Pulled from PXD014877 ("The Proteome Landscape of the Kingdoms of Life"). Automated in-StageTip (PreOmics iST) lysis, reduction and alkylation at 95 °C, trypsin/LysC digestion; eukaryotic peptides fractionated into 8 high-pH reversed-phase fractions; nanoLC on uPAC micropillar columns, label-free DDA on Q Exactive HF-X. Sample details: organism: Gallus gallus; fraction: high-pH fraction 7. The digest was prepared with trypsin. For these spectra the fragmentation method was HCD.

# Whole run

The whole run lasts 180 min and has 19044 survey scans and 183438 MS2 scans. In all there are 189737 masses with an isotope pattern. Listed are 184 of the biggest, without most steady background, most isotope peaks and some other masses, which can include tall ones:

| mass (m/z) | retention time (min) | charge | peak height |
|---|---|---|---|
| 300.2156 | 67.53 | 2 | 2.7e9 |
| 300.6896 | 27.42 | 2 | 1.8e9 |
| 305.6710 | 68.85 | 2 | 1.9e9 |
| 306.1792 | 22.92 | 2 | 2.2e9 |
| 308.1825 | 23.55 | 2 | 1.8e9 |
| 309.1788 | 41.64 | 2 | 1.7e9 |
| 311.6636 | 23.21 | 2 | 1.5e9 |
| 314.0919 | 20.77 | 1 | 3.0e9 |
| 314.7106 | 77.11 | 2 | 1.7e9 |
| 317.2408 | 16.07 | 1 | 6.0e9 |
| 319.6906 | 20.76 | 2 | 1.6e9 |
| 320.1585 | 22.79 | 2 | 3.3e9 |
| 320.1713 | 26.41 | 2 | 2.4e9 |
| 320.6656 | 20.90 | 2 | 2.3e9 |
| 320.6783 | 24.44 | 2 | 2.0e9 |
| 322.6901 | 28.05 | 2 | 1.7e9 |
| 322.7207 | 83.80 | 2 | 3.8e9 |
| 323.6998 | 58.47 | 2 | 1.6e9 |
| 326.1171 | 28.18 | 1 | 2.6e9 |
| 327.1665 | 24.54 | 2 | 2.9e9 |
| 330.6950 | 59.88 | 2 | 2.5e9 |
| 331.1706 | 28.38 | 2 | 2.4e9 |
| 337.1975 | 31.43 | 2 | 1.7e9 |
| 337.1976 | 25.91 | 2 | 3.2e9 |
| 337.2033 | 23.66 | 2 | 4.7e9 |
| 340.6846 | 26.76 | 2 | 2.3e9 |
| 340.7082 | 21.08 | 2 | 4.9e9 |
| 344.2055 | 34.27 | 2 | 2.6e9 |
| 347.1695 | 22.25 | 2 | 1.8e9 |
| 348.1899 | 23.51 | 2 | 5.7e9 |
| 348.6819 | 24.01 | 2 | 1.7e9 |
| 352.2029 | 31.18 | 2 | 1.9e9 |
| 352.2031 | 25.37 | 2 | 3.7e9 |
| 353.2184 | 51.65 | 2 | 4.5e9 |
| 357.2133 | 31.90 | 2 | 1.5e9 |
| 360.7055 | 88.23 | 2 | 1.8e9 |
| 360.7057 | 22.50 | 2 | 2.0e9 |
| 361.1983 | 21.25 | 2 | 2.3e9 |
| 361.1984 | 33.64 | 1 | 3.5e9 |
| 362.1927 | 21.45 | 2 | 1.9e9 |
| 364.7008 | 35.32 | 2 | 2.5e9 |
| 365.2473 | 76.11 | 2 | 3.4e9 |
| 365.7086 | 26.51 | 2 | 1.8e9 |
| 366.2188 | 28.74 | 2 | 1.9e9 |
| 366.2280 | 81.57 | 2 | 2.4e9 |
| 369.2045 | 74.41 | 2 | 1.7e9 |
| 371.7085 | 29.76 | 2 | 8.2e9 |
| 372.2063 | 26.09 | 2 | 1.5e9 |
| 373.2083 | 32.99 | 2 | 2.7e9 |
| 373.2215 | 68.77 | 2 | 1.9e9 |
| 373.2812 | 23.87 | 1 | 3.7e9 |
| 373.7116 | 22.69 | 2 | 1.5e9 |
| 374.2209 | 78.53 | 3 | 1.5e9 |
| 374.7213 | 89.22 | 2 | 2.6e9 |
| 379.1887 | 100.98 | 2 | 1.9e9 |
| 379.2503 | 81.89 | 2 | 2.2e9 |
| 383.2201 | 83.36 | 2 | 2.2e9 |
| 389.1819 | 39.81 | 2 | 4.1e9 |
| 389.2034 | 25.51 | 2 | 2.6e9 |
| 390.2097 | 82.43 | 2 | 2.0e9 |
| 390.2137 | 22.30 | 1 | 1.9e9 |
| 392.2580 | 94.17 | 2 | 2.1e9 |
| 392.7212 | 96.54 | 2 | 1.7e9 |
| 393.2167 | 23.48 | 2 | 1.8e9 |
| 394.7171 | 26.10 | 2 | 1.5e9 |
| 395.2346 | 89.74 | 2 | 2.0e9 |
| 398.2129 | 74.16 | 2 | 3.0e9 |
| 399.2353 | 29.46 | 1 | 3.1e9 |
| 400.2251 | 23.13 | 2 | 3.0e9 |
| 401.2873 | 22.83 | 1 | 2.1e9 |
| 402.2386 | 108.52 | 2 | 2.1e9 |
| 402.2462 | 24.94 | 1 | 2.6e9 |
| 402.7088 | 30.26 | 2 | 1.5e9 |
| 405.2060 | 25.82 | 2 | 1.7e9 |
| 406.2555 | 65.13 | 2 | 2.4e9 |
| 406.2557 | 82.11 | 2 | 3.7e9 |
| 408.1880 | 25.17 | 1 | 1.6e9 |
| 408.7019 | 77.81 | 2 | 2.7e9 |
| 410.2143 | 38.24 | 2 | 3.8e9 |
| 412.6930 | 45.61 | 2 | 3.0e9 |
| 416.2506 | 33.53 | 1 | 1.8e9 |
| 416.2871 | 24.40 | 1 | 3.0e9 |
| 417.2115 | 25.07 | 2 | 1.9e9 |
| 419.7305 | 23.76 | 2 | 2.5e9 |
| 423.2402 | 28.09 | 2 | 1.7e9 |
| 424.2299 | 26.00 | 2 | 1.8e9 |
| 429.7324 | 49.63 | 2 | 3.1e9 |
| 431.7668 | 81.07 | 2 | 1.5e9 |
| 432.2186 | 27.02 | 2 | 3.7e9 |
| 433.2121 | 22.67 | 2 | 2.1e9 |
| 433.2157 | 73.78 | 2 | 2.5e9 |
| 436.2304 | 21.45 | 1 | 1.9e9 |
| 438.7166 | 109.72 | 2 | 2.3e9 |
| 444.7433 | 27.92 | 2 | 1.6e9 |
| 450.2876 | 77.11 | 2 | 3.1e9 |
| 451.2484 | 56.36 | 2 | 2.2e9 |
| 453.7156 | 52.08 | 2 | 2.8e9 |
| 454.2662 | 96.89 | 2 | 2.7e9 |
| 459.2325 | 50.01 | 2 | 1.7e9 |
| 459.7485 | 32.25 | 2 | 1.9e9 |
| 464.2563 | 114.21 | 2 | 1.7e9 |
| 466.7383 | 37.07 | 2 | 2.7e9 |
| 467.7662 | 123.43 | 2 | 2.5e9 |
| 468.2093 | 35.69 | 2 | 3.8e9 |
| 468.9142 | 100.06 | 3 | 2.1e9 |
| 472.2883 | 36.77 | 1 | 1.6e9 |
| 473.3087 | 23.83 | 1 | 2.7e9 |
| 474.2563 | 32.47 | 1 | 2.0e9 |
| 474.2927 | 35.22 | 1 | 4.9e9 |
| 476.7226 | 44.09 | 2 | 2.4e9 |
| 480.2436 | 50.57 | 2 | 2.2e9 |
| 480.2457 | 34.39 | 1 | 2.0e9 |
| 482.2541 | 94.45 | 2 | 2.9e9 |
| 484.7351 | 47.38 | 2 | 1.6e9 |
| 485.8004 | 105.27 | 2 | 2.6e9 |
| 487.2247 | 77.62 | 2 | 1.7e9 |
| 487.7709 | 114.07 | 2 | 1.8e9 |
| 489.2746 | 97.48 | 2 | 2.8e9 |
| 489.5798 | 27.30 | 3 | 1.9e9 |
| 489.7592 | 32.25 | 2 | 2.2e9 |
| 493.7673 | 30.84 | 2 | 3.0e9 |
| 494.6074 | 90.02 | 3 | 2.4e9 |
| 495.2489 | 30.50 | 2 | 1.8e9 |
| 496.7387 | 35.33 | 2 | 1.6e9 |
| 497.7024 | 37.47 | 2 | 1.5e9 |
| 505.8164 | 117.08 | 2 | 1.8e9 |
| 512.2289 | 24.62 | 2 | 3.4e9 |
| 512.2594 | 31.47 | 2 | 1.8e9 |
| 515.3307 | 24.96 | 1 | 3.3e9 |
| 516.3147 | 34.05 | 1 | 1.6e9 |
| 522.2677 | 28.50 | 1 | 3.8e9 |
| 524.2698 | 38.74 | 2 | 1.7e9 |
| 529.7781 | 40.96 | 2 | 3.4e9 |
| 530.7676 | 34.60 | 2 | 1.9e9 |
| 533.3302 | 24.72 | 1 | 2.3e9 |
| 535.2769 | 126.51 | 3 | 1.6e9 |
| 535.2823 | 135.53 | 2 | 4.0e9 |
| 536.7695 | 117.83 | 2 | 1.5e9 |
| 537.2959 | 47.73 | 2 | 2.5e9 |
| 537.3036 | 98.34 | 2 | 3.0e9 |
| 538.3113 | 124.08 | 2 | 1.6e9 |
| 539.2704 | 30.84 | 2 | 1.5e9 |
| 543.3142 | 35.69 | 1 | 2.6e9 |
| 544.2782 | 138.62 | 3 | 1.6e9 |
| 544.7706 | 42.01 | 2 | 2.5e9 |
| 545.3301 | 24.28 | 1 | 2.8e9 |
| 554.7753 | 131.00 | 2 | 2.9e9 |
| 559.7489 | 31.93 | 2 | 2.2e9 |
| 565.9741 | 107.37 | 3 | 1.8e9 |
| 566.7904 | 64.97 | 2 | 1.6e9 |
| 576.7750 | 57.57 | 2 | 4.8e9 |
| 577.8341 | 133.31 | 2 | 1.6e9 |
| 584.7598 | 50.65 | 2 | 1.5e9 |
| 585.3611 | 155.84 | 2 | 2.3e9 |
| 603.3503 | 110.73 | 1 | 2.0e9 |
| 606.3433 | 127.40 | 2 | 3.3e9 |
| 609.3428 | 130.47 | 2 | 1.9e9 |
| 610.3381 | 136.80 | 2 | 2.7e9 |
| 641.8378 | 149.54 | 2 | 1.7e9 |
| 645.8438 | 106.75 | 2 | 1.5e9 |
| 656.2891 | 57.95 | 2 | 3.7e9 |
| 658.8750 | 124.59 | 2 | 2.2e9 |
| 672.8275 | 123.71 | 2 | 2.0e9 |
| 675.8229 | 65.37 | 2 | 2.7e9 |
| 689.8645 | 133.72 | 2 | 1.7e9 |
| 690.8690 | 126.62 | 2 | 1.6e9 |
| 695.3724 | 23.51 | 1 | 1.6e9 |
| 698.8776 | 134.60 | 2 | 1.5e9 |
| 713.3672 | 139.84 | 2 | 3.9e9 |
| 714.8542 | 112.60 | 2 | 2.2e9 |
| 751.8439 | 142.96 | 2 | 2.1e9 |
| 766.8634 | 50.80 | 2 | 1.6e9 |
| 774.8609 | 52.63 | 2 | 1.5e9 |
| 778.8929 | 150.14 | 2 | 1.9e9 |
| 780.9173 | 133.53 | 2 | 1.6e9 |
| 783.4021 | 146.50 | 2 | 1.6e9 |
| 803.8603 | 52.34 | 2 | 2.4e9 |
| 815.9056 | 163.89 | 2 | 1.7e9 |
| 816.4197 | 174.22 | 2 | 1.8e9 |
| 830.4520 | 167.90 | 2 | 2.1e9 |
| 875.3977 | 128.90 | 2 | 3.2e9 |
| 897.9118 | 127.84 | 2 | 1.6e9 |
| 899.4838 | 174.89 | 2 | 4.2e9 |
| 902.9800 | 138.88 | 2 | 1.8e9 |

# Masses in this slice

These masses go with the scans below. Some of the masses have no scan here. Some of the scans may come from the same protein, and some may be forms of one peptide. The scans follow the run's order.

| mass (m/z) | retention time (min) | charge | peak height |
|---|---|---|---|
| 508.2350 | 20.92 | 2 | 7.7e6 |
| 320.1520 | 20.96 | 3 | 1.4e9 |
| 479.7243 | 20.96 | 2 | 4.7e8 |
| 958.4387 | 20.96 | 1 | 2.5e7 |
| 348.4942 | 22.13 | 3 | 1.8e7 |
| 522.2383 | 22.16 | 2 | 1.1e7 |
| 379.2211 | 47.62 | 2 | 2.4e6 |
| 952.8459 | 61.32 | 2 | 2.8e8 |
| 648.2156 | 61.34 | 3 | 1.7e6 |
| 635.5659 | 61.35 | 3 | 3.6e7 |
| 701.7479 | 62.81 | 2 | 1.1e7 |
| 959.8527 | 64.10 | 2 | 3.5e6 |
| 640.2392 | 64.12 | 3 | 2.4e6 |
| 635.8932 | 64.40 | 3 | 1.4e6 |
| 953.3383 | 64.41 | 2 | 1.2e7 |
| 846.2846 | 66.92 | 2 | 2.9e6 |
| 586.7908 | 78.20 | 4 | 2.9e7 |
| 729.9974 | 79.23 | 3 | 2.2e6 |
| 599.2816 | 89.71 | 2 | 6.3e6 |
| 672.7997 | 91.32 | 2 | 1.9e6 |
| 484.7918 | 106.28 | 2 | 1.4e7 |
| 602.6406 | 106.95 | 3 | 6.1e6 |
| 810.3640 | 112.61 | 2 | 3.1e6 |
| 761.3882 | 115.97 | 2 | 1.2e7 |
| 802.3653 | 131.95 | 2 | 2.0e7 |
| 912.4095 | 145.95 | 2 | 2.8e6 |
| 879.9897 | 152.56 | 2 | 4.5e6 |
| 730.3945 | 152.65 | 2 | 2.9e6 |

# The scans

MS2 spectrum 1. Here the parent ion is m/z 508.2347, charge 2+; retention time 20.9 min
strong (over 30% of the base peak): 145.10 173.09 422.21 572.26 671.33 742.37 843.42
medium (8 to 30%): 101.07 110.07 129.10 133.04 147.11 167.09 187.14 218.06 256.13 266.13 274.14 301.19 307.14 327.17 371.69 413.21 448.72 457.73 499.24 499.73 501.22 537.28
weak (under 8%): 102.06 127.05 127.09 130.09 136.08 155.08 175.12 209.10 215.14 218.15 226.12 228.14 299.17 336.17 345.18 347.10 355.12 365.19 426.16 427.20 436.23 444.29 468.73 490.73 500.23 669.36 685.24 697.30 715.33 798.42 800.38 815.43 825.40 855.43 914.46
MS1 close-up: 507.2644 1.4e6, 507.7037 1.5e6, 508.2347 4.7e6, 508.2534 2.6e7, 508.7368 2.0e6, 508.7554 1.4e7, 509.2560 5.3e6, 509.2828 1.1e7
Peptide: C[Carbamidomethyl]GESGH[Carbamidomethyl]LAK 0.40
Assigned peaks:
  147.11 y1
  499.73 precursor-NH3++
  110.07 imm H
  129.10 y1-H2O
  133.04 a1
  218.06 b2
  130.09 y1-NH3
  669.36 y6
  855.43 y8
  218.15 y2
  347.10 b3
  685.24 b6
  798.42 y7
  102.06 imm E

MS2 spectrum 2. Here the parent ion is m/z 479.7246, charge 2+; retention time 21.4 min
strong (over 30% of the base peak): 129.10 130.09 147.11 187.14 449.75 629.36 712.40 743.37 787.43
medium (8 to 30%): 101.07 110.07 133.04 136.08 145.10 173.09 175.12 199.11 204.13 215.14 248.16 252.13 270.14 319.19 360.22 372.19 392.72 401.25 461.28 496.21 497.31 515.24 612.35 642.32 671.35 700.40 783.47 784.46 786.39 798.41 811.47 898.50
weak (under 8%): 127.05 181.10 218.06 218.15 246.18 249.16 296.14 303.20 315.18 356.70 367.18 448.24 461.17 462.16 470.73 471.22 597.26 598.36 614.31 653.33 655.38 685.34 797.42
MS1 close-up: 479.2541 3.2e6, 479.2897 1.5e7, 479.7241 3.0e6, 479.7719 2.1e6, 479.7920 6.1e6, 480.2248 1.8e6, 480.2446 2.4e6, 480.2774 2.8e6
Peptide: C[Carbamidomethyl]GESGHLAK 0.99
Assigned peaks:
  147.11 y1
  130.09 y1-NH3
  129.10 y1-H2O
  110.07 imm H
  133.04 a1
  612.35 y6
  798.41 y8
  218.15 y2
  218.06 b2
Likely co-fragmented peptide: TATAVAHC[Carbamidomethyl]K, charge 2, m/z 479.74; its peaks: b2 173.09, y4 515.24, y5 614.31, y6 685.34, y7 786.39

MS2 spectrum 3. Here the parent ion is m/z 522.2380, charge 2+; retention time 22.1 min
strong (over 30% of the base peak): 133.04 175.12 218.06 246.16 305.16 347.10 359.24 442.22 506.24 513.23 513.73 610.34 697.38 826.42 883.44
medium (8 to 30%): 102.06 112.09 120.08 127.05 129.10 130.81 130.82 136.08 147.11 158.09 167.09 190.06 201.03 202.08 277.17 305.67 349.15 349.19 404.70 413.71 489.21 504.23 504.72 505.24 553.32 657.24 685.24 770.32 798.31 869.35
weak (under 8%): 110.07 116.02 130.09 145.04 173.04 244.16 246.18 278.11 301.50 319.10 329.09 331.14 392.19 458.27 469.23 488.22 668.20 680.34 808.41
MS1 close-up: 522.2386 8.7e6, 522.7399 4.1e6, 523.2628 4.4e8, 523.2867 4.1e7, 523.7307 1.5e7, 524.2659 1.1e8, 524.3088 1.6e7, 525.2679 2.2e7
Peptide: C[Carbamidomethyl]GESGH[Carbamidomethyl]LAR 0.90
Assigned peaks:
  175.12 y1
  697.38 y6
  513.73 precursor-NH3++
  218.06 b2
  883.44 y8
  133.04 a1
  610.34 y5
  246.16 y2
  359.24 y3
  826.42 y7
  347.10 b3
  513.23 precursor-H2O++
  442.22 y8++
  553.32 y4
  349.19 y6++
  190.06 a2
  685.24 b6
  158.09 y1-NH3
  277.17 y4++
  657.24 a6
  102.06 imm E
  413.71 y7++
  305.67 y5++
  404.70 y7-H2O++
  112.09 imm R-NH3
  680.34 y6-NH3
  319.10 a3
  329.09 b3-H2O
  808.41 y7-H2O
  110.07 imm H

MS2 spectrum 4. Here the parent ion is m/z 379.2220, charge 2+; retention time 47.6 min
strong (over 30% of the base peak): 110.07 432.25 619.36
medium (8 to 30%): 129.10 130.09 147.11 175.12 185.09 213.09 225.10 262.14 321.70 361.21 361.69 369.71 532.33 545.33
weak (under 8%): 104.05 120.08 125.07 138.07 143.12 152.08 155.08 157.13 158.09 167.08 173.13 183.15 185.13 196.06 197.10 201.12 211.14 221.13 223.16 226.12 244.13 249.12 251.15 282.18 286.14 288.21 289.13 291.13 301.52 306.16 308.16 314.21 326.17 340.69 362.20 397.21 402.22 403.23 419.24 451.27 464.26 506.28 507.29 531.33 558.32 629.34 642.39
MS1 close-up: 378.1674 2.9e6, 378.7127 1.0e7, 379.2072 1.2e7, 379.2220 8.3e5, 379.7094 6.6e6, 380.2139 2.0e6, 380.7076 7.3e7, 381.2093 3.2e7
Peptide: not identified

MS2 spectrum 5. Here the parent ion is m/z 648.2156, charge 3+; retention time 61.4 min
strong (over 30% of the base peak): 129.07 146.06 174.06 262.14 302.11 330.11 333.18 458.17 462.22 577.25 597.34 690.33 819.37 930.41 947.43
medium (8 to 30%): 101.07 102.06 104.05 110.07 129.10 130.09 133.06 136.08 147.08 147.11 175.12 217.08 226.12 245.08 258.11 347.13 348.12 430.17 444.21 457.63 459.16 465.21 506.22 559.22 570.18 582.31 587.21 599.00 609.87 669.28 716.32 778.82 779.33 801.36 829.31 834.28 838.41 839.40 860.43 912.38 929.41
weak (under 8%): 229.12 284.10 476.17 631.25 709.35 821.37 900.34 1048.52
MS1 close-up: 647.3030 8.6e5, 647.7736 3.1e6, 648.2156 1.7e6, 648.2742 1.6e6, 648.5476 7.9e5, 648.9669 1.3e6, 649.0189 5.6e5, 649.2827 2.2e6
Peptide: DC[Carbamidomethyl]DLQEDEAC[Carbamidomethyl]YNC[Carbamidomethyl]GR, carrying a calcium ion in place of two protons (+37.947 Da) at an undetermined site 0.40
Assigned peaks:
  101.07 imm Q
  102.06 imm E
  609.87 y14+++
  669.28 y5
  136.08 imm Y
  506.22 y4
  829.31 y6
  175.12 y1
  834.28 y13++
  900.34 y7

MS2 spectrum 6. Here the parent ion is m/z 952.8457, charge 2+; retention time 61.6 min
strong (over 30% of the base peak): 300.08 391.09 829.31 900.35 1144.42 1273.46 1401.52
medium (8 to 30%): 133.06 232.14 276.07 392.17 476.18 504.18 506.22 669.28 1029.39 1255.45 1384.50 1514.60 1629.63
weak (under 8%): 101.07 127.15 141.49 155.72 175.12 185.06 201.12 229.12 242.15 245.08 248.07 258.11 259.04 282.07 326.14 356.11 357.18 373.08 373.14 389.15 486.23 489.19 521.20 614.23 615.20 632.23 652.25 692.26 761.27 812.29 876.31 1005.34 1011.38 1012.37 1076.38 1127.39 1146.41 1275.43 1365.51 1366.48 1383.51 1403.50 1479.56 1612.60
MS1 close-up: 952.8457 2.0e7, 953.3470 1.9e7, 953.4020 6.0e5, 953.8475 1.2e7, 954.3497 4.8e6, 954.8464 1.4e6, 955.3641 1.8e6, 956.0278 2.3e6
Peptide: DC[Carbamidomethyl]DLQEDEAC[Carbamidomethyl]YNC[Carbamidomethyl]GR 0.99
Assigned peaks:
  391.09 b3
  1273.46 y10
  1144.42 y9
  1401.52 y11
  900.35 y7
  829.31 y6
  276.07 b2
  1029.39 y8
  669.28 y5
  504.18 b4
  506.22 y4
  1384.50 y11-NH3
  392.17 y3
  476.18 a4
  232.14 y2
  1629.63 y13
  1514.60 y12
  1255.45 y10-H2O
  761.27 b6
  1383.51 y11-H2O
  632.23 b5
  692.26 y11-H2O++
  248.07 a2
  357.18 DLQ internal
  258.11 QE internal
  201.12 DL-CO internal
  1011.38 y8-H2O
  229.12 DL internal
  175.12 y1
  242.15 LQ internal
  373.14 QED internal
  1076.38 b9
  1005.34 b8
  389.15 C[Carbamidomethyl]DL internal
  1127.39 y9-NH3
  373.08 b3-H2O
  1012.37 y8-NH3
  812.29 y6-NH3
  614.23 b5-H2O
  876.31 b7
  1612.60 y13-NH3
  101.07 imm Q
  652.25 y5-NH3
  489.19 y4-NH3
  245.08 ED internal

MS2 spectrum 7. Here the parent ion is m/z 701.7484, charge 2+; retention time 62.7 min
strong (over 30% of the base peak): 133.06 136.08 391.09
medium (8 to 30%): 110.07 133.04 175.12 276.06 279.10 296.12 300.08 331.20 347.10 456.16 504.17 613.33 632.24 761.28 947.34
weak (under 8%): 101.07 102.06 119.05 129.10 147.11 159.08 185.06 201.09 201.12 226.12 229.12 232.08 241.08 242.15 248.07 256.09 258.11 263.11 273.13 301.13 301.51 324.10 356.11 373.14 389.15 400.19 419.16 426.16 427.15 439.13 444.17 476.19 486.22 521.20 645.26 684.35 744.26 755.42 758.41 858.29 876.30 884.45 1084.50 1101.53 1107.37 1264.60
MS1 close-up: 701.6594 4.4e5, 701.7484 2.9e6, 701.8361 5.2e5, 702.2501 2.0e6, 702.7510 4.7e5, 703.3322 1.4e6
Peptide: DC[Carbamidomethyl]DLQEDAC[Carbamidomethyl]YN 0.99
Assigned peaks:
  136.08 imm Y
  133.06 y1
  391.09 b3
  296.12 y2
  133.04 imm C(cam)
  276.06 b2
  504.17 b4
  279.10 y2-NH3
  347.10 DAC[Carbamidomethyl] internal
  761.28 b6
  456.16 y3
  947.34 b8
  632.24 b5
  324.10 C[Carbamidomethyl]Y internal
  373.14 QED internal
  102.06 imm E
  258.11 QE internal
  101.07 imm Q
  876.30 b7
  444.17 QEDA internal
  242.15 LQ internal
  389.15 C[Carbamidomethyl]DL internal
  476.19 a4
  744.26 b6-NH3
  232.08 AC[Carbamidomethyl] internal
  201.12 DL-CO internal
  1107.37 b9
  229.12 DL internal
  858.29 b7-H2O
  248.07 a2
  439.13 y3-NH3

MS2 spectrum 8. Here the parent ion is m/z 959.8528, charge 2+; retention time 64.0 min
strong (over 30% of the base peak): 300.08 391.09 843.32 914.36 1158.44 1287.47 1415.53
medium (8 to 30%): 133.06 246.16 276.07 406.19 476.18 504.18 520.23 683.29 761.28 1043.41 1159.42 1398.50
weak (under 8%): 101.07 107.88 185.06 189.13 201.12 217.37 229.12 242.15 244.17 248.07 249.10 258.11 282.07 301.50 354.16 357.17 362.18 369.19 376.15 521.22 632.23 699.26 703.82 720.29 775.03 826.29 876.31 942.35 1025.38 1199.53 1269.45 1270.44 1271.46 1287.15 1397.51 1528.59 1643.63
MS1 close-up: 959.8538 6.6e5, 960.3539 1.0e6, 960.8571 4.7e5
Compared with scan 6, the neutral mass is about 14.01 Da heavier. Shared peaks include scan 6's b2, b3, b4, b5, b6 and b7. Moved by the same mass: that scan's y1 to 189.13, y2 to 246.16, y3 to 406.19, y4 to 520.23, y5 to 683.29.
Peptide: DC[Carbamidomethyl]DLQEDEAC[Carbamidomethyl]YNC[Carbamidomethyl]GR[Methyl] 0.90
Assigned peaks:
  391.09 b3
  1287.47 y10
  1158.44 y9
  914.36 y7
  1415.53 y11
  843.32 y6
  276.07 b2
  1043.41 y8
  520.23 y4
  683.29 y5
  504.18 b4
  1398.50 y11-NH3
  406.19 y3
  476.18 a4
  246.16 y2
  761.28 b6
  632.23 b5
  258.11 QE internal
  1270.44 y10-NH3
  1269.45 y10-H2O
  1643.63 y13
  1397.51 y11-H2O
  201.12 DL-CO internal
  248.07 a2
  242.15 LQ internal
  229.12 DL internal
  699.26 y11-H2O++
  101.07 imm Q
  876.31 b7
  189.13 y1
  357.17 DLQ internal
  826.29 y6-NH3

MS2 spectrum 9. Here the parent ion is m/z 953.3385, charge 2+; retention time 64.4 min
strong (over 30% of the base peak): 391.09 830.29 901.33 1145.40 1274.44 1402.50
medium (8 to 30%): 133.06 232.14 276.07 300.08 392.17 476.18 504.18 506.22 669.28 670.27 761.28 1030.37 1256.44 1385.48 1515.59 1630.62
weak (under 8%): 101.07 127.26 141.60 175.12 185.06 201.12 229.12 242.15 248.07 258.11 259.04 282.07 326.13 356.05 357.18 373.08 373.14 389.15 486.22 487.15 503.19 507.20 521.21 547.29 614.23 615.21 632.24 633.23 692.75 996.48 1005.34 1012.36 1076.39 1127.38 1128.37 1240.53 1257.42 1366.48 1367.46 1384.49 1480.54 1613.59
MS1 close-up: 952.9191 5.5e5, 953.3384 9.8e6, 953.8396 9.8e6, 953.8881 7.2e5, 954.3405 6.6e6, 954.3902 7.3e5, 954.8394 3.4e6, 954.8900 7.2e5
Against scan 6, this peptide measures about 0.99 Da heavier. Shared peaks include that scan's b4, b5, b6, b8, b9, y1, y2 and y3. Moved by the same mass: that scan's y4 to 507.20, y5 to 670.27, y6 to 830.29, y7 to 901.33, y8 to 1030.37.
Peptide: DC[Carbamidomethyl]DLQEDEAC[Carbamidomethyl]YN[Deamidated]C[Carbamidomethyl]GR 0.95
Assigned peaks:
  391.09 b3
  1274.44 y10
  1145.40 y9
  1402.50 y11
  901.33 y7
  830.29 y6
  276.07 b2
  1030.37 y8
  504.18 b4
  1385.48 y11-NH3
  392.17 y3
  476.18 a4
  670.27 y5
  1256.44 y10-H2O
  1630.62 y13
  232.14 y2
  761.28 b6
  1515.59 y12
  507.20 y4
  632.24 b5
  1384.49 y11-H2O
  248.07 a2
  1257.42 y10-NH3
  1012.36 y8-H2O
  692.75 y11-H2O++
  258.11 QE internal
  229.12 DL internal
  242.15 LQ internal
  175.12 y1
  373.14 QED internal
  357.18 DLQ internal
  389.15 C[Carbamidomethyl]DL internal
  373.08 b3-H2O
  201.12 DL-CO internal
  1076.39 b9
  1005.34 b8
  614.23 b5-H2O
  486.22 DLQE internal
  101.07 imm Q
  1613.59 y13-NH3
  615.21 b5-NH3
  1128.37 y9-NH3
  1127.38 y9-H2O

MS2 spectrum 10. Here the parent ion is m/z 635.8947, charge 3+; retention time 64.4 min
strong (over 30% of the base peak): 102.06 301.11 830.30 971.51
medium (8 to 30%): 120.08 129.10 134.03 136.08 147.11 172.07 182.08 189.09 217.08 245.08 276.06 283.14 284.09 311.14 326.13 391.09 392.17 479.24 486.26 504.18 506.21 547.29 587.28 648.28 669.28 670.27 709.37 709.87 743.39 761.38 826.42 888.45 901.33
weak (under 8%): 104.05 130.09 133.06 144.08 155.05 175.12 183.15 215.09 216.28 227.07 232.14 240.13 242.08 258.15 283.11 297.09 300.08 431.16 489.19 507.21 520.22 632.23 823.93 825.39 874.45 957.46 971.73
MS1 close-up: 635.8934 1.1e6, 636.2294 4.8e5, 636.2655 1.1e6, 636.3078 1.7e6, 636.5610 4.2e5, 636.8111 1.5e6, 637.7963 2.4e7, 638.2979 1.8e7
Same neutral mass as scan 9, in a different charge state and at about the same time. The peaks in common include that scan's b5, y1, y2, y3, y4, y5, y6 and y7.
Peptide: DC[Carbamidomethyl]DLQEDEAC[Carbamidomethyl]YN[Deamidated]C[Carbamidomethyl]GR 0.75
Assigned peaks:
  830.30 y6
  102.06 imm E
  136.08 imm Y
  391.09 b3
  901.33 y7
  504.18 b4
  670.27 y5
  392.17 y3
  276.06 b2
  507.21 y4
  175.12 y1
  232.14 y2
  632.23 b5

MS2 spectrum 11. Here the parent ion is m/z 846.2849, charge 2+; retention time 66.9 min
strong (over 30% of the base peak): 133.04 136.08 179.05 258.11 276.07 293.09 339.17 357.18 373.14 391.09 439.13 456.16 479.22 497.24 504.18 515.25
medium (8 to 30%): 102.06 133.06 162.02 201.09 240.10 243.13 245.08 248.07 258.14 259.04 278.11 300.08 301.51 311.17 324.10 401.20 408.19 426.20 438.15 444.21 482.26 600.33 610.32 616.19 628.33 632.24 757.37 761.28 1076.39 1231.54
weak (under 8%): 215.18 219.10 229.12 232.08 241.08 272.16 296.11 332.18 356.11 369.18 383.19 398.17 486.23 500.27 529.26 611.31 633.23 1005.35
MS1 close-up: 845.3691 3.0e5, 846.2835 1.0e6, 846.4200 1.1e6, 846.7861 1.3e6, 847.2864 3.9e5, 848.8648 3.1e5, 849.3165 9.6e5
Relative to scan 6, the neutral mass is about 213.12 Da lighter. Shared peaks include that scan's b2, b3, b4, b5, b6, b8 and b9. Moved by the same mass: scan 6's y3 to 179.05 (y1 here), y4 to 293.09 (y2 here), y5 to 456.16 (y3 here), y6 to 616.19 (y4 here).
Peptide: DC[Carbamidomethyl]DLQEDEAC[Carbamidomethyl]YNC[Carbamidomethyl] 0.99
Assigned peaks:
  391.09 b3
  293.09 y2
  179.05 y1
  276.07 b2
  136.08 imm Y
  133.04 imm C(cam)
  357.18 DLQ internal
  456.16 y3
  504.18 b4
  373.14 QED internal
  439.13 y3-NH3
  761.28 b6
  616.19 y4
  438.15 y3-H2O
  1076.39 b9
  102.06 imm E
  248.07 a2
  632.24 b5
  1005.35 b8

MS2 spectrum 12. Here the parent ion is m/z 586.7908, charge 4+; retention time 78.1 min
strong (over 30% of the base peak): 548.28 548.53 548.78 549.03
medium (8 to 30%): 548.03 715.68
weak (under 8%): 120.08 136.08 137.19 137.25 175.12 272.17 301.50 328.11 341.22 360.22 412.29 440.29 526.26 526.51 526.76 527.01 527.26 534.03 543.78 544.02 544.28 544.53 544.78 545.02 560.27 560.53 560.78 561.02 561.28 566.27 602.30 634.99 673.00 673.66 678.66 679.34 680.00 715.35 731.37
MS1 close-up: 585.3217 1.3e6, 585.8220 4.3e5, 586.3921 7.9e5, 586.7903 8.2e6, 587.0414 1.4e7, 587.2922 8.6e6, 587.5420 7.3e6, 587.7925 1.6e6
Peptide: unidentified

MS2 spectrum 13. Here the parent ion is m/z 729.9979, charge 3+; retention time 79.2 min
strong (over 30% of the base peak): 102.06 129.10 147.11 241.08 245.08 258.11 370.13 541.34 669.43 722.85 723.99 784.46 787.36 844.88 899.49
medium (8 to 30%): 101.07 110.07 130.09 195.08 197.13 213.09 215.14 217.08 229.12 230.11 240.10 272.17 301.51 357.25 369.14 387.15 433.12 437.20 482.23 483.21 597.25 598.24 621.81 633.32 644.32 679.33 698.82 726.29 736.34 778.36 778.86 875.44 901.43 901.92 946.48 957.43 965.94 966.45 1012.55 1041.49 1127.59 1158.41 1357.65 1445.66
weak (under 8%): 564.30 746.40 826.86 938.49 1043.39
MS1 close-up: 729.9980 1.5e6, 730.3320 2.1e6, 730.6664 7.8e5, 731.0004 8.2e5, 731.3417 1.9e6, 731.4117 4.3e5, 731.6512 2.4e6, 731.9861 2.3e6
Peptide: QEEIDESDDDLDDKPSPIK 0.99
Assigned peaks:
  844.88 y15++
  722.85 y13++
  723.99 precursor-H2O+++
  147.11 y1
  541.34 y5
  899.49 y8
  241.08 b2-NH3
  102.06 imm E
  370.13 b3-NH3
  245.08 DE internal
  129.10 y1-H2O
  669.43 y6
  784.46 y7
  787.36 y14++
  258.11 b2
  621.81 y11++
  357.25 y3
  1158.41 b10-H2O
  901.43 y16++
  230.11 a2
  597.25 b5-H2O
  387.15 b3
  130.09 y1-NH3
  101.07 a1
  778.86 y14-NH3++
  240.10 b2-H2O
  482.23 b4-H2O
  1012.55 y9
  369.14 b3-H2O
  229.12 ID internal
  679.33 y12++
  778.36 y14-H2O++
  965.94 y17++
  726.29 b6-H2O
  1357.65 y12
  598.24 b5-NH3
  217.08 ES internal
  483.21 b4-NH3
  1127.59 y10
  433.12 SDDD internal
  957.43 y17-NH3++
  564.30 y10++
  1043.39 b9-H2O

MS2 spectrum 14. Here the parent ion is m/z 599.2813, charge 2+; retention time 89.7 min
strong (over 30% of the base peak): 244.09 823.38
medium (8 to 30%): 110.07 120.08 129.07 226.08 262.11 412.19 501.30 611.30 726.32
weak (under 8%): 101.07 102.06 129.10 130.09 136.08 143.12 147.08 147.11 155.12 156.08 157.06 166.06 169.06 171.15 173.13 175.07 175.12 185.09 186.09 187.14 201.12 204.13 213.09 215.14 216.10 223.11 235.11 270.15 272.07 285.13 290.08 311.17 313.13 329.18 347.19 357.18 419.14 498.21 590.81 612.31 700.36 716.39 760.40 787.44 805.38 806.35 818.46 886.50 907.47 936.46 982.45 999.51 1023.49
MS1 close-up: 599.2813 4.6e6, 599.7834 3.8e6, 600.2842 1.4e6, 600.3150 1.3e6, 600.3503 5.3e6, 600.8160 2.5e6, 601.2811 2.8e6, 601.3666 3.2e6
Peptide: SSSLPDIC[Carbamidomethyl]YR 0.99
Assigned peaks:
  823.38 y6
  244.09 b3-H2O
  412.19 y6++
  611.30 y4
  262.11 b3
  726.32 y5
  173.13 SL-CO internal
  136.08 imm Y
  357.18 b4-H2O
  1023.49 y8
  175.12 y1
  147.08 a2
  175.07 b2
  157.06 b2-H2O
  498.21 y3
  213.09 PD internal
  936.46 y7
  201.12 SL internal
  806.35 y6-NH3
  700.36 b7
  185.09 PD-CO internal

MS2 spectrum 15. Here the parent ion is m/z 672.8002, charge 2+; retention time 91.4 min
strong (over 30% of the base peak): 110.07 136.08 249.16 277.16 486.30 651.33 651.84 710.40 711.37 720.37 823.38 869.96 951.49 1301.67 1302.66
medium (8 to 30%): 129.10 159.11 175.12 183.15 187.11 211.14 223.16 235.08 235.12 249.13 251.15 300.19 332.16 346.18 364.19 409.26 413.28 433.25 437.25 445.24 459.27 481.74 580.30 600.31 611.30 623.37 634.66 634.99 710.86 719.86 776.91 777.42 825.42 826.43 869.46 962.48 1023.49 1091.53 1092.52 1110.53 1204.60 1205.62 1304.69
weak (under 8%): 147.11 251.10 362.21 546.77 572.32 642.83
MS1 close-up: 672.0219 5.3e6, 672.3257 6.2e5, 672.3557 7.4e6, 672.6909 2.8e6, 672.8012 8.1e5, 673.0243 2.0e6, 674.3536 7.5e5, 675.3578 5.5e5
Against scan 14, the neutral mass is about 147.04 Da heavier. Recurring here: scan 14's y1, y4, y6 and y8.
Peptide: M[Oxidation]SSSLPDIC[Carbamidomethyl]YR 0.99
Assigned peaks:
  136.08 imm Y
  823.38 y6
  175.12 y1
  235.08 b2
  1110.53 y9
  1092.52 y9-H2O
  1023.49 y8
  611.30 y4

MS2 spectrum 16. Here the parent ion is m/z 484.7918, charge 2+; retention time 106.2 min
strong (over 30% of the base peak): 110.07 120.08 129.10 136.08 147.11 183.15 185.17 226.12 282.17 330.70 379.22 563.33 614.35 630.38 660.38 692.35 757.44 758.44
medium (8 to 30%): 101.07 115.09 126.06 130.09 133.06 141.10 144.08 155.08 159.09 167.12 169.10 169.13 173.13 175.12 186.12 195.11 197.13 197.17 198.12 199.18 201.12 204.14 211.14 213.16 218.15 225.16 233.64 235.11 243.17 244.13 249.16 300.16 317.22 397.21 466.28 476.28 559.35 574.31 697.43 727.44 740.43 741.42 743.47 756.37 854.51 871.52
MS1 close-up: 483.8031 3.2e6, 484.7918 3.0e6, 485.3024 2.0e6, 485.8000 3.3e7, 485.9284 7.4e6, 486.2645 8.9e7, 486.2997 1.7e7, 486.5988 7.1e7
Peptide: PQLGELLAK 0.85
Assigned peaks:
  630.38 y6
  147.11 y1
  129.10 y1-H2O
  226.12 b2
  871.52 y8
  743.47 y7
  130.09 y1-NH3
  101.07 imm Q
  218.15 y2
  854.51 y8-NH3
  476.28 precursor-NH3++
  201.12 y2-NH3
  198.12 a2

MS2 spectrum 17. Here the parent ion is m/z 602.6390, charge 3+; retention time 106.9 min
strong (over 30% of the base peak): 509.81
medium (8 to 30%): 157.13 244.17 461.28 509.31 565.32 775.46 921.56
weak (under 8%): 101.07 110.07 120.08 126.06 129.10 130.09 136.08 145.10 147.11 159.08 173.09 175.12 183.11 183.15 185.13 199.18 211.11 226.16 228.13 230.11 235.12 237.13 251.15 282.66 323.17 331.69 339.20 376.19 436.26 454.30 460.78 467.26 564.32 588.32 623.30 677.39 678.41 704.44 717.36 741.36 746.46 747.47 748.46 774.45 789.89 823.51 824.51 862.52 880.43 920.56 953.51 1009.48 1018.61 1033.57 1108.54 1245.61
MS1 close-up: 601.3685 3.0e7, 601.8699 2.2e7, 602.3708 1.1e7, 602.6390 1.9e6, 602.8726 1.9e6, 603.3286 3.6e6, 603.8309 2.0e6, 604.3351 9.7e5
Peptide: LNPHVHVEYEWNLR 0.90
Assigned peaks:
  110.07 imm H
  789.89 y12++
  136.08 imm Y
  1009.48 y7
  1245.61 y9
  880.43 y6
  175.12 y1
  228.13 b2
  588.32 y4
  1108.54 y8
  741.36 y11++
  717.36 y5
  211.11 b2-NH3
  623.30 y9++

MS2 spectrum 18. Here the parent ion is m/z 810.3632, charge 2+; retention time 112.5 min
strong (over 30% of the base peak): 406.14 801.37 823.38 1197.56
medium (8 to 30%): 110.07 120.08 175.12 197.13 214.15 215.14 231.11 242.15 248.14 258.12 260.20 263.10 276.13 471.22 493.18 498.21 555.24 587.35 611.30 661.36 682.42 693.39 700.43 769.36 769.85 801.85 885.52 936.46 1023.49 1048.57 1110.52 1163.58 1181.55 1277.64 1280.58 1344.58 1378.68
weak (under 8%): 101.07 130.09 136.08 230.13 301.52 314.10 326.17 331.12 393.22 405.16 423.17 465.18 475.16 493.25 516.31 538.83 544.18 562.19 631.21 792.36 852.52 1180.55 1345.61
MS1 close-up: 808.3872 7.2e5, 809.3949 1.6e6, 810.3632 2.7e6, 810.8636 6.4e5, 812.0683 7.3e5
Compared with scan 15, the neutral mass is about 275.13 Da heavier. Recurring here: that scan's y1, y4, y6, y8 and y9.
Peptide: QFM[Oxidation]SSSLPDIC[Carbamidomethyl]YR 0.99
Assigned peaks:
  823.38 y6
  406.14 b3-NH3
  1197.56 y10
  801.37 precursor-H2O++
  801.85 precursor-NH3++
  1023.49 y8
  611.30 y4
  1110.52 y9
  936.46 y7
  493.18 b4-NH3
  1344.58 y11
  498.21 y3
  175.12 y1
  120.08 imm F
  248.14 a2
  276.13 b2
  258.12 b2-H2O
  405.16 b3-H2O
  101.07 a1
  136.08 imm Y
  326.17 LPD internal
  1180.55 y10-NH3
  423.17 b3

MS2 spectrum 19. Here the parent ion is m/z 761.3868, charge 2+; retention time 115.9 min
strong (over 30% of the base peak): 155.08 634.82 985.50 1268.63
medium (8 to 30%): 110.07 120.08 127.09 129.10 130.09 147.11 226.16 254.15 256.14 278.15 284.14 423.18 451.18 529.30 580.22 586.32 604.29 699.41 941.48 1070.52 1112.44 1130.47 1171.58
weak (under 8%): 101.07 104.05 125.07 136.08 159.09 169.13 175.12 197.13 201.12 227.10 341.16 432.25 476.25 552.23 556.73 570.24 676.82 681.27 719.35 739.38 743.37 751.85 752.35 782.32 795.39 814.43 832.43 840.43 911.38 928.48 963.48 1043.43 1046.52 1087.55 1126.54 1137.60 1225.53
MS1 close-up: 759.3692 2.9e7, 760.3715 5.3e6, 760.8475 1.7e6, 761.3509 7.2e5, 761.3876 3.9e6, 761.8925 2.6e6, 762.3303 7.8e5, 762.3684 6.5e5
Peptide: GPVPWGNDLGPPSTK 0.99
Assigned peaks:
  634.82 y12++
  155.08 b2
  1268.63 y12
  985.50 y10
  147.11 y1
  586.32 y6
  1171.58 y11
  529.30 y5
  127.09 a2
  284.14 PW internal
  129.10 y1-H2O
  254.15 b3
  256.14 PW-CO internal
  226.16 a3
  699.41 y7
  130.09 y1-NH3
  928.48 y9
  570.24 PWGND internal
  169.13 PV-CO internal
  159.09 imm W
  814.43 y8
  432.25 y4
  197.13 PV internal
  341.16 PWG internal

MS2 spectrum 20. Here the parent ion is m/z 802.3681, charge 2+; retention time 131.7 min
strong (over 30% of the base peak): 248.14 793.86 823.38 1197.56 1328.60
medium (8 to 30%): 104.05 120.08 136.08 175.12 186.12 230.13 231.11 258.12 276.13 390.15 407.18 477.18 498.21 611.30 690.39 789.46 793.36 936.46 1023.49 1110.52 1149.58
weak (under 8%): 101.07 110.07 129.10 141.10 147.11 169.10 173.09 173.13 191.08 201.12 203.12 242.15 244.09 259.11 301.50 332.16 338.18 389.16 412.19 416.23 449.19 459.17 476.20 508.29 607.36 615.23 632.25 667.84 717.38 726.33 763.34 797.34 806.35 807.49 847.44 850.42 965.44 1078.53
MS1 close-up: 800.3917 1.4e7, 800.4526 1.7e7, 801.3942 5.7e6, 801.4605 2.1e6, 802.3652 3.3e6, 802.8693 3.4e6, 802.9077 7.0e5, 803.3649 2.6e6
Against scan 18, this peptide measures about 15.99 Da lighter. The peaks in common include that scan's y1, y3, y4, y6, y7, y8, y9 and y10. Moved by the same mass: that scan's b3 to 407.18, y11 to 1328.60.
Peptide: QFMSSSLPDIC[Carbamidomethyl]YR 0.99
Assigned peaks:
  823.38 y6
  1197.56 y10
  248.14 a2
  1328.60 y11
  793.86 precursor-H2O++ isotope
  611.30 y4
  793.36 precursor-H2O++
  276.13 b2
  1023.49 y8
  1110.52 y9
  104.05 imm M
  936.46 y7
  477.18 b4-NH3
  390.15 b3-NH3
  120.08 imm F
  258.12 b2-H2O
  175.12 y1
  136.08 imm Y
  407.18 b3
  498.21 y3
  101.07 a1
  173.13 SL-CO internal
  338.18 y2
  726.33 y5
  389.16 b3-H2O
  763.34 b7-H2O
  806.35 y6-NH3
  476.20 b4-H2O
  259.11 b2-NH3
  201.12 SL internal
  412.19 y6++

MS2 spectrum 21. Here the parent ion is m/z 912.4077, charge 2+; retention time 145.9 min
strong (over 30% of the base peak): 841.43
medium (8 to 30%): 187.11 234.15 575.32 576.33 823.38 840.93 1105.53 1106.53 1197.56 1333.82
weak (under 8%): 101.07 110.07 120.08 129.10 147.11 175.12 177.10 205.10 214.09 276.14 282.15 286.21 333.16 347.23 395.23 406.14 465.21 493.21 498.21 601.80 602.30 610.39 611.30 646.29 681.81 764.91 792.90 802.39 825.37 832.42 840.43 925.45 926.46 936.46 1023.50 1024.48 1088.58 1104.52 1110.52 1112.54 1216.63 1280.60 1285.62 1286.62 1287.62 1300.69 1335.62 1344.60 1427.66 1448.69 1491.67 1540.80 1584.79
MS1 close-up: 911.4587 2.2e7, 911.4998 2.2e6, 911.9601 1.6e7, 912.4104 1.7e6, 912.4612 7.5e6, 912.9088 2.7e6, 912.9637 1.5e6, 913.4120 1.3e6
Compared with scan 18, this peptide measures about 204.09 Da heavier. Shared peaks include that scan's y3, y4, y6, y7, y8, y9, y10 and y11.
Peptide: GFQFM[Oxidation]SSSLPDIC[Carbamidomethyl]YR 0.99
Assigned peaks:
  823.38 y6
  1197.56 y10
  101.07 imm Q
  333.16 b3
  1023.50 y8
  611.30 y4
  1110.52 y9
  936.46 y7
  120.08 imm F
  498.21 y3
  177.10 a2
  1280.60 y11-CH4SO
  1344.60 y11
  205.10 b2
  175.12 y1
  1427.66 y12-CH4SO
  1491.67 y12

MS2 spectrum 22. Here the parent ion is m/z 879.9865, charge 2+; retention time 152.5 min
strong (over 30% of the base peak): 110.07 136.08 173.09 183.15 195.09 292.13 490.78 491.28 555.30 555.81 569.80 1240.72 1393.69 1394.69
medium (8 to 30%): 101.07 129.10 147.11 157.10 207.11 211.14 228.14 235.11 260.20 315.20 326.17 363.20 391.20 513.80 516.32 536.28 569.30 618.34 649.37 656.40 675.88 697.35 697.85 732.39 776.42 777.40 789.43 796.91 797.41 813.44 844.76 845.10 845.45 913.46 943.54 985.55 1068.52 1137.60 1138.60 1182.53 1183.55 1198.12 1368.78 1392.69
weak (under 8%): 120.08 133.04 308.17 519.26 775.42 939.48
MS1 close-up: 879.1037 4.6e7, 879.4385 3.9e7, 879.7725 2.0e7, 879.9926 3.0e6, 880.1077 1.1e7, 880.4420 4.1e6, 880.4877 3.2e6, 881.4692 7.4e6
Peptide: SFGVQPSISTVLVEPAK 0.99
Assigned peaks:
  1240.72 y12
  292.13 b3
  363.20 a4
  129.10 y1-H2O
  391.20 b4
  235.11 b2
  101.07 imm Q
  315.20 y3
  147.11 y1
  943.54 y9
  675.88 y13-H2O++
  207.11 a2
  1368.78 y13
  656.40 y6
  519.26 b5
  120.08 imm F

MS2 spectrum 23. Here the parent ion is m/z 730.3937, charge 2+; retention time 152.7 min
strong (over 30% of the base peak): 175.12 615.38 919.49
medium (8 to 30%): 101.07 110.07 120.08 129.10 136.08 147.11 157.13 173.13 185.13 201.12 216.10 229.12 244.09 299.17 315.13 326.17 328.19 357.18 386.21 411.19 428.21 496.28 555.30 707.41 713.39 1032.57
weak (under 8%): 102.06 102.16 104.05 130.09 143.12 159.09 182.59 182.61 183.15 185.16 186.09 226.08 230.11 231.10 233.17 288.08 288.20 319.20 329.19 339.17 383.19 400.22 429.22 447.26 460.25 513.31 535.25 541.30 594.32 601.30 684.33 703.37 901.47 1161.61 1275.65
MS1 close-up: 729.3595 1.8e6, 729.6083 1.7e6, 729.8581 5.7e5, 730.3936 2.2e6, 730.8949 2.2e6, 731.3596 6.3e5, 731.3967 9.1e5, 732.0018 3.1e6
Peptide: LANELPDLFQTAK 0.99
Assigned peaks:
  919.49 y8
  428.21 b4
  120.08 imm F
  1032.57 y9
  357.18 NEL internal
  299.17 b3
  157.13 a2
  185.13 b2
  315.13 ANE internal
  326.17 LPD internal
  147.11 y1
  201.12 y2-NH3
  707.41 y6
  129.10 y1-H2O
  101.07 imm Q
  411.19 b4-NH3
  400.22 a4
  460.25 y8++
  447.26 y4
  601.30 PDLFQ internal
  594.32 y5
  339.17 NEL-H2O internal
  102.06 imm E
  130.09 y1-NH3
  901.47 y8-H2O
  319.20 y3
  1161.61 y10
  541.30 b5
  1275.65 y11

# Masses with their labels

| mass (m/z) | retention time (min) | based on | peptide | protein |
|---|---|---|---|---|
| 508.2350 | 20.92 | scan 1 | C[Carbamidomethyl]GESGH[Carbamidomethyl]LAK (only a guess) | CNBP, if the peptide is right |
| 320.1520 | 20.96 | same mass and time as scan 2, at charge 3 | C[Carbamidomethyl]GESGHLAK | CNBP |
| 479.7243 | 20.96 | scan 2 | C[Carbamidomethyl]GESGHLAK | CNBP |
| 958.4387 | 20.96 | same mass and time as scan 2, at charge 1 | C[Carbamidomethyl]GESGHLAK | CNBP |
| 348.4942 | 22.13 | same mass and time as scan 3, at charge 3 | C[Carbamidomethyl]GESGH[Carbamidomethyl]LAR | CNBP |
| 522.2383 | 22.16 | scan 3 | C[Carbamidomethyl]GESGH[Carbamidomethyl]LAR | CNBP |
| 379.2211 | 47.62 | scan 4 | no label | - |
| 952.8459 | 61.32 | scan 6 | DC[Carbamidomethyl]DLQEDEAC[Carbamidomethyl]YNC[Carbamidomethyl]GR | a variant or close relative of CNBP |
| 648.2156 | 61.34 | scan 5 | DC[Carbamidomethyl]DLQEDEAC[Carbamidomethyl]YNC[Carbamidomethyl]GR, carrying a calcium ion in place of two protons (+37.947 Da) at an undetermined site (only a guess) | a variant or close relative of CNBP, if the peptide is right |
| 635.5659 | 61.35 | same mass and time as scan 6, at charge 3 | DC[Carbamidomethyl]DLQEDEAC[Carbamidomethyl]YNC[Carbamidomethyl]GR | a variant or close relative of CNBP |
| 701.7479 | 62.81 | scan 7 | DC[Carbamidomethyl]DLQEDAC[Carbamidomethyl]YN | a variant or close relative of CNBP |
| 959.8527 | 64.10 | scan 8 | DC[Carbamidomethyl]DLQEDEAC[Carbamidomethyl]YNC[Carbamidomethyl]GR[Methyl] | a variant or close relative of CNBP |
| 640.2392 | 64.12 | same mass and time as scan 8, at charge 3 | DC[Carbamidomethyl]DLQEDEAC[Carbamidomethyl]YNC[Carbamidomethyl]GR[Methyl] | a variant or close relative of CNBP |
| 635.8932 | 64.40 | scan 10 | DC[Carbamidomethyl]DLQEDEAC[Carbamidomethyl]YN[Deamidated]C[Carbamidomethyl]GR (uncertain) | a variant or close relative of CNBP, if the peptide is right |
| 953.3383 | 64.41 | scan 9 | DC[Carbamidomethyl]DLQEDEAC[Carbamidomethyl]YN[Deamidated]C[Carbamidomethyl]GR | a variant or close relative of CNBP |
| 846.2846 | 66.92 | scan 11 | DC[Carbamidomethyl]DLQEDEAC[Carbamidomethyl]YNC[Carbamidomethyl] | a variant or close relative of CNBP |
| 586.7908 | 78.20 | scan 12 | no label | - |
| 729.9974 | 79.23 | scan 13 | QEEIDESDDDLDDKPSPIK | ASAP1 |
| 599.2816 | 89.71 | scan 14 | SSSLPDIC[Carbamidomethyl]YR | CNBP |
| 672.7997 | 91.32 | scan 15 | M[Oxidation]SSSLPDIC[Carbamidomethyl]YR | CNBP |
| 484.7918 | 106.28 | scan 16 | PQLGELLAK | ASAP1 |
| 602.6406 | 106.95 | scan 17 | LNPHVHVEYEWNLR | ASAP1 |
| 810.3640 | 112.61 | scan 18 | QFM[Oxidation]SSSLPDIC[Carbamidomethyl]YR | CNBP |
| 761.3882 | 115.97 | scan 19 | GPVPWGNDLGPPSTK | ASAP1 |
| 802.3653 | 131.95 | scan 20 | QFMSSSLPDIC[Carbamidomethyl]YR | CNBP |
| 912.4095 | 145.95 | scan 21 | GFQFM[Oxidation]SSSLPDIC[Carbamidomethyl]YR | CNBP |
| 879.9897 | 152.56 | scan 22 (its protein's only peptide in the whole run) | SFGVQPSISTVLVEPAK | FBXO30 (rests on one peptide) |
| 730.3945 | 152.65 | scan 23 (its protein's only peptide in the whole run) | LANELPDLFQTAK | TJP2 (rests on one peptide) |

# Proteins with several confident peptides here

- Scans 2, 3, 6, 7, 8, 9, 11, 14, 15, 18, 20 and 21: 9 peptides of CCHC-type zinc finger nucleic acid binding protein (CNBP, O42395) or of its close relatives. Scans 1, 5 and 10 may belong here too.
- Scans 13, 16, 17 and 19: 4 peptides of ArfGAP with SH3 domain, ankyrin repeat and PH domain 1 (ASAP1, A0A8V0XXM6). These scans cover residues 698-730, 869-883 and 1012-1020 of its 1147 residues.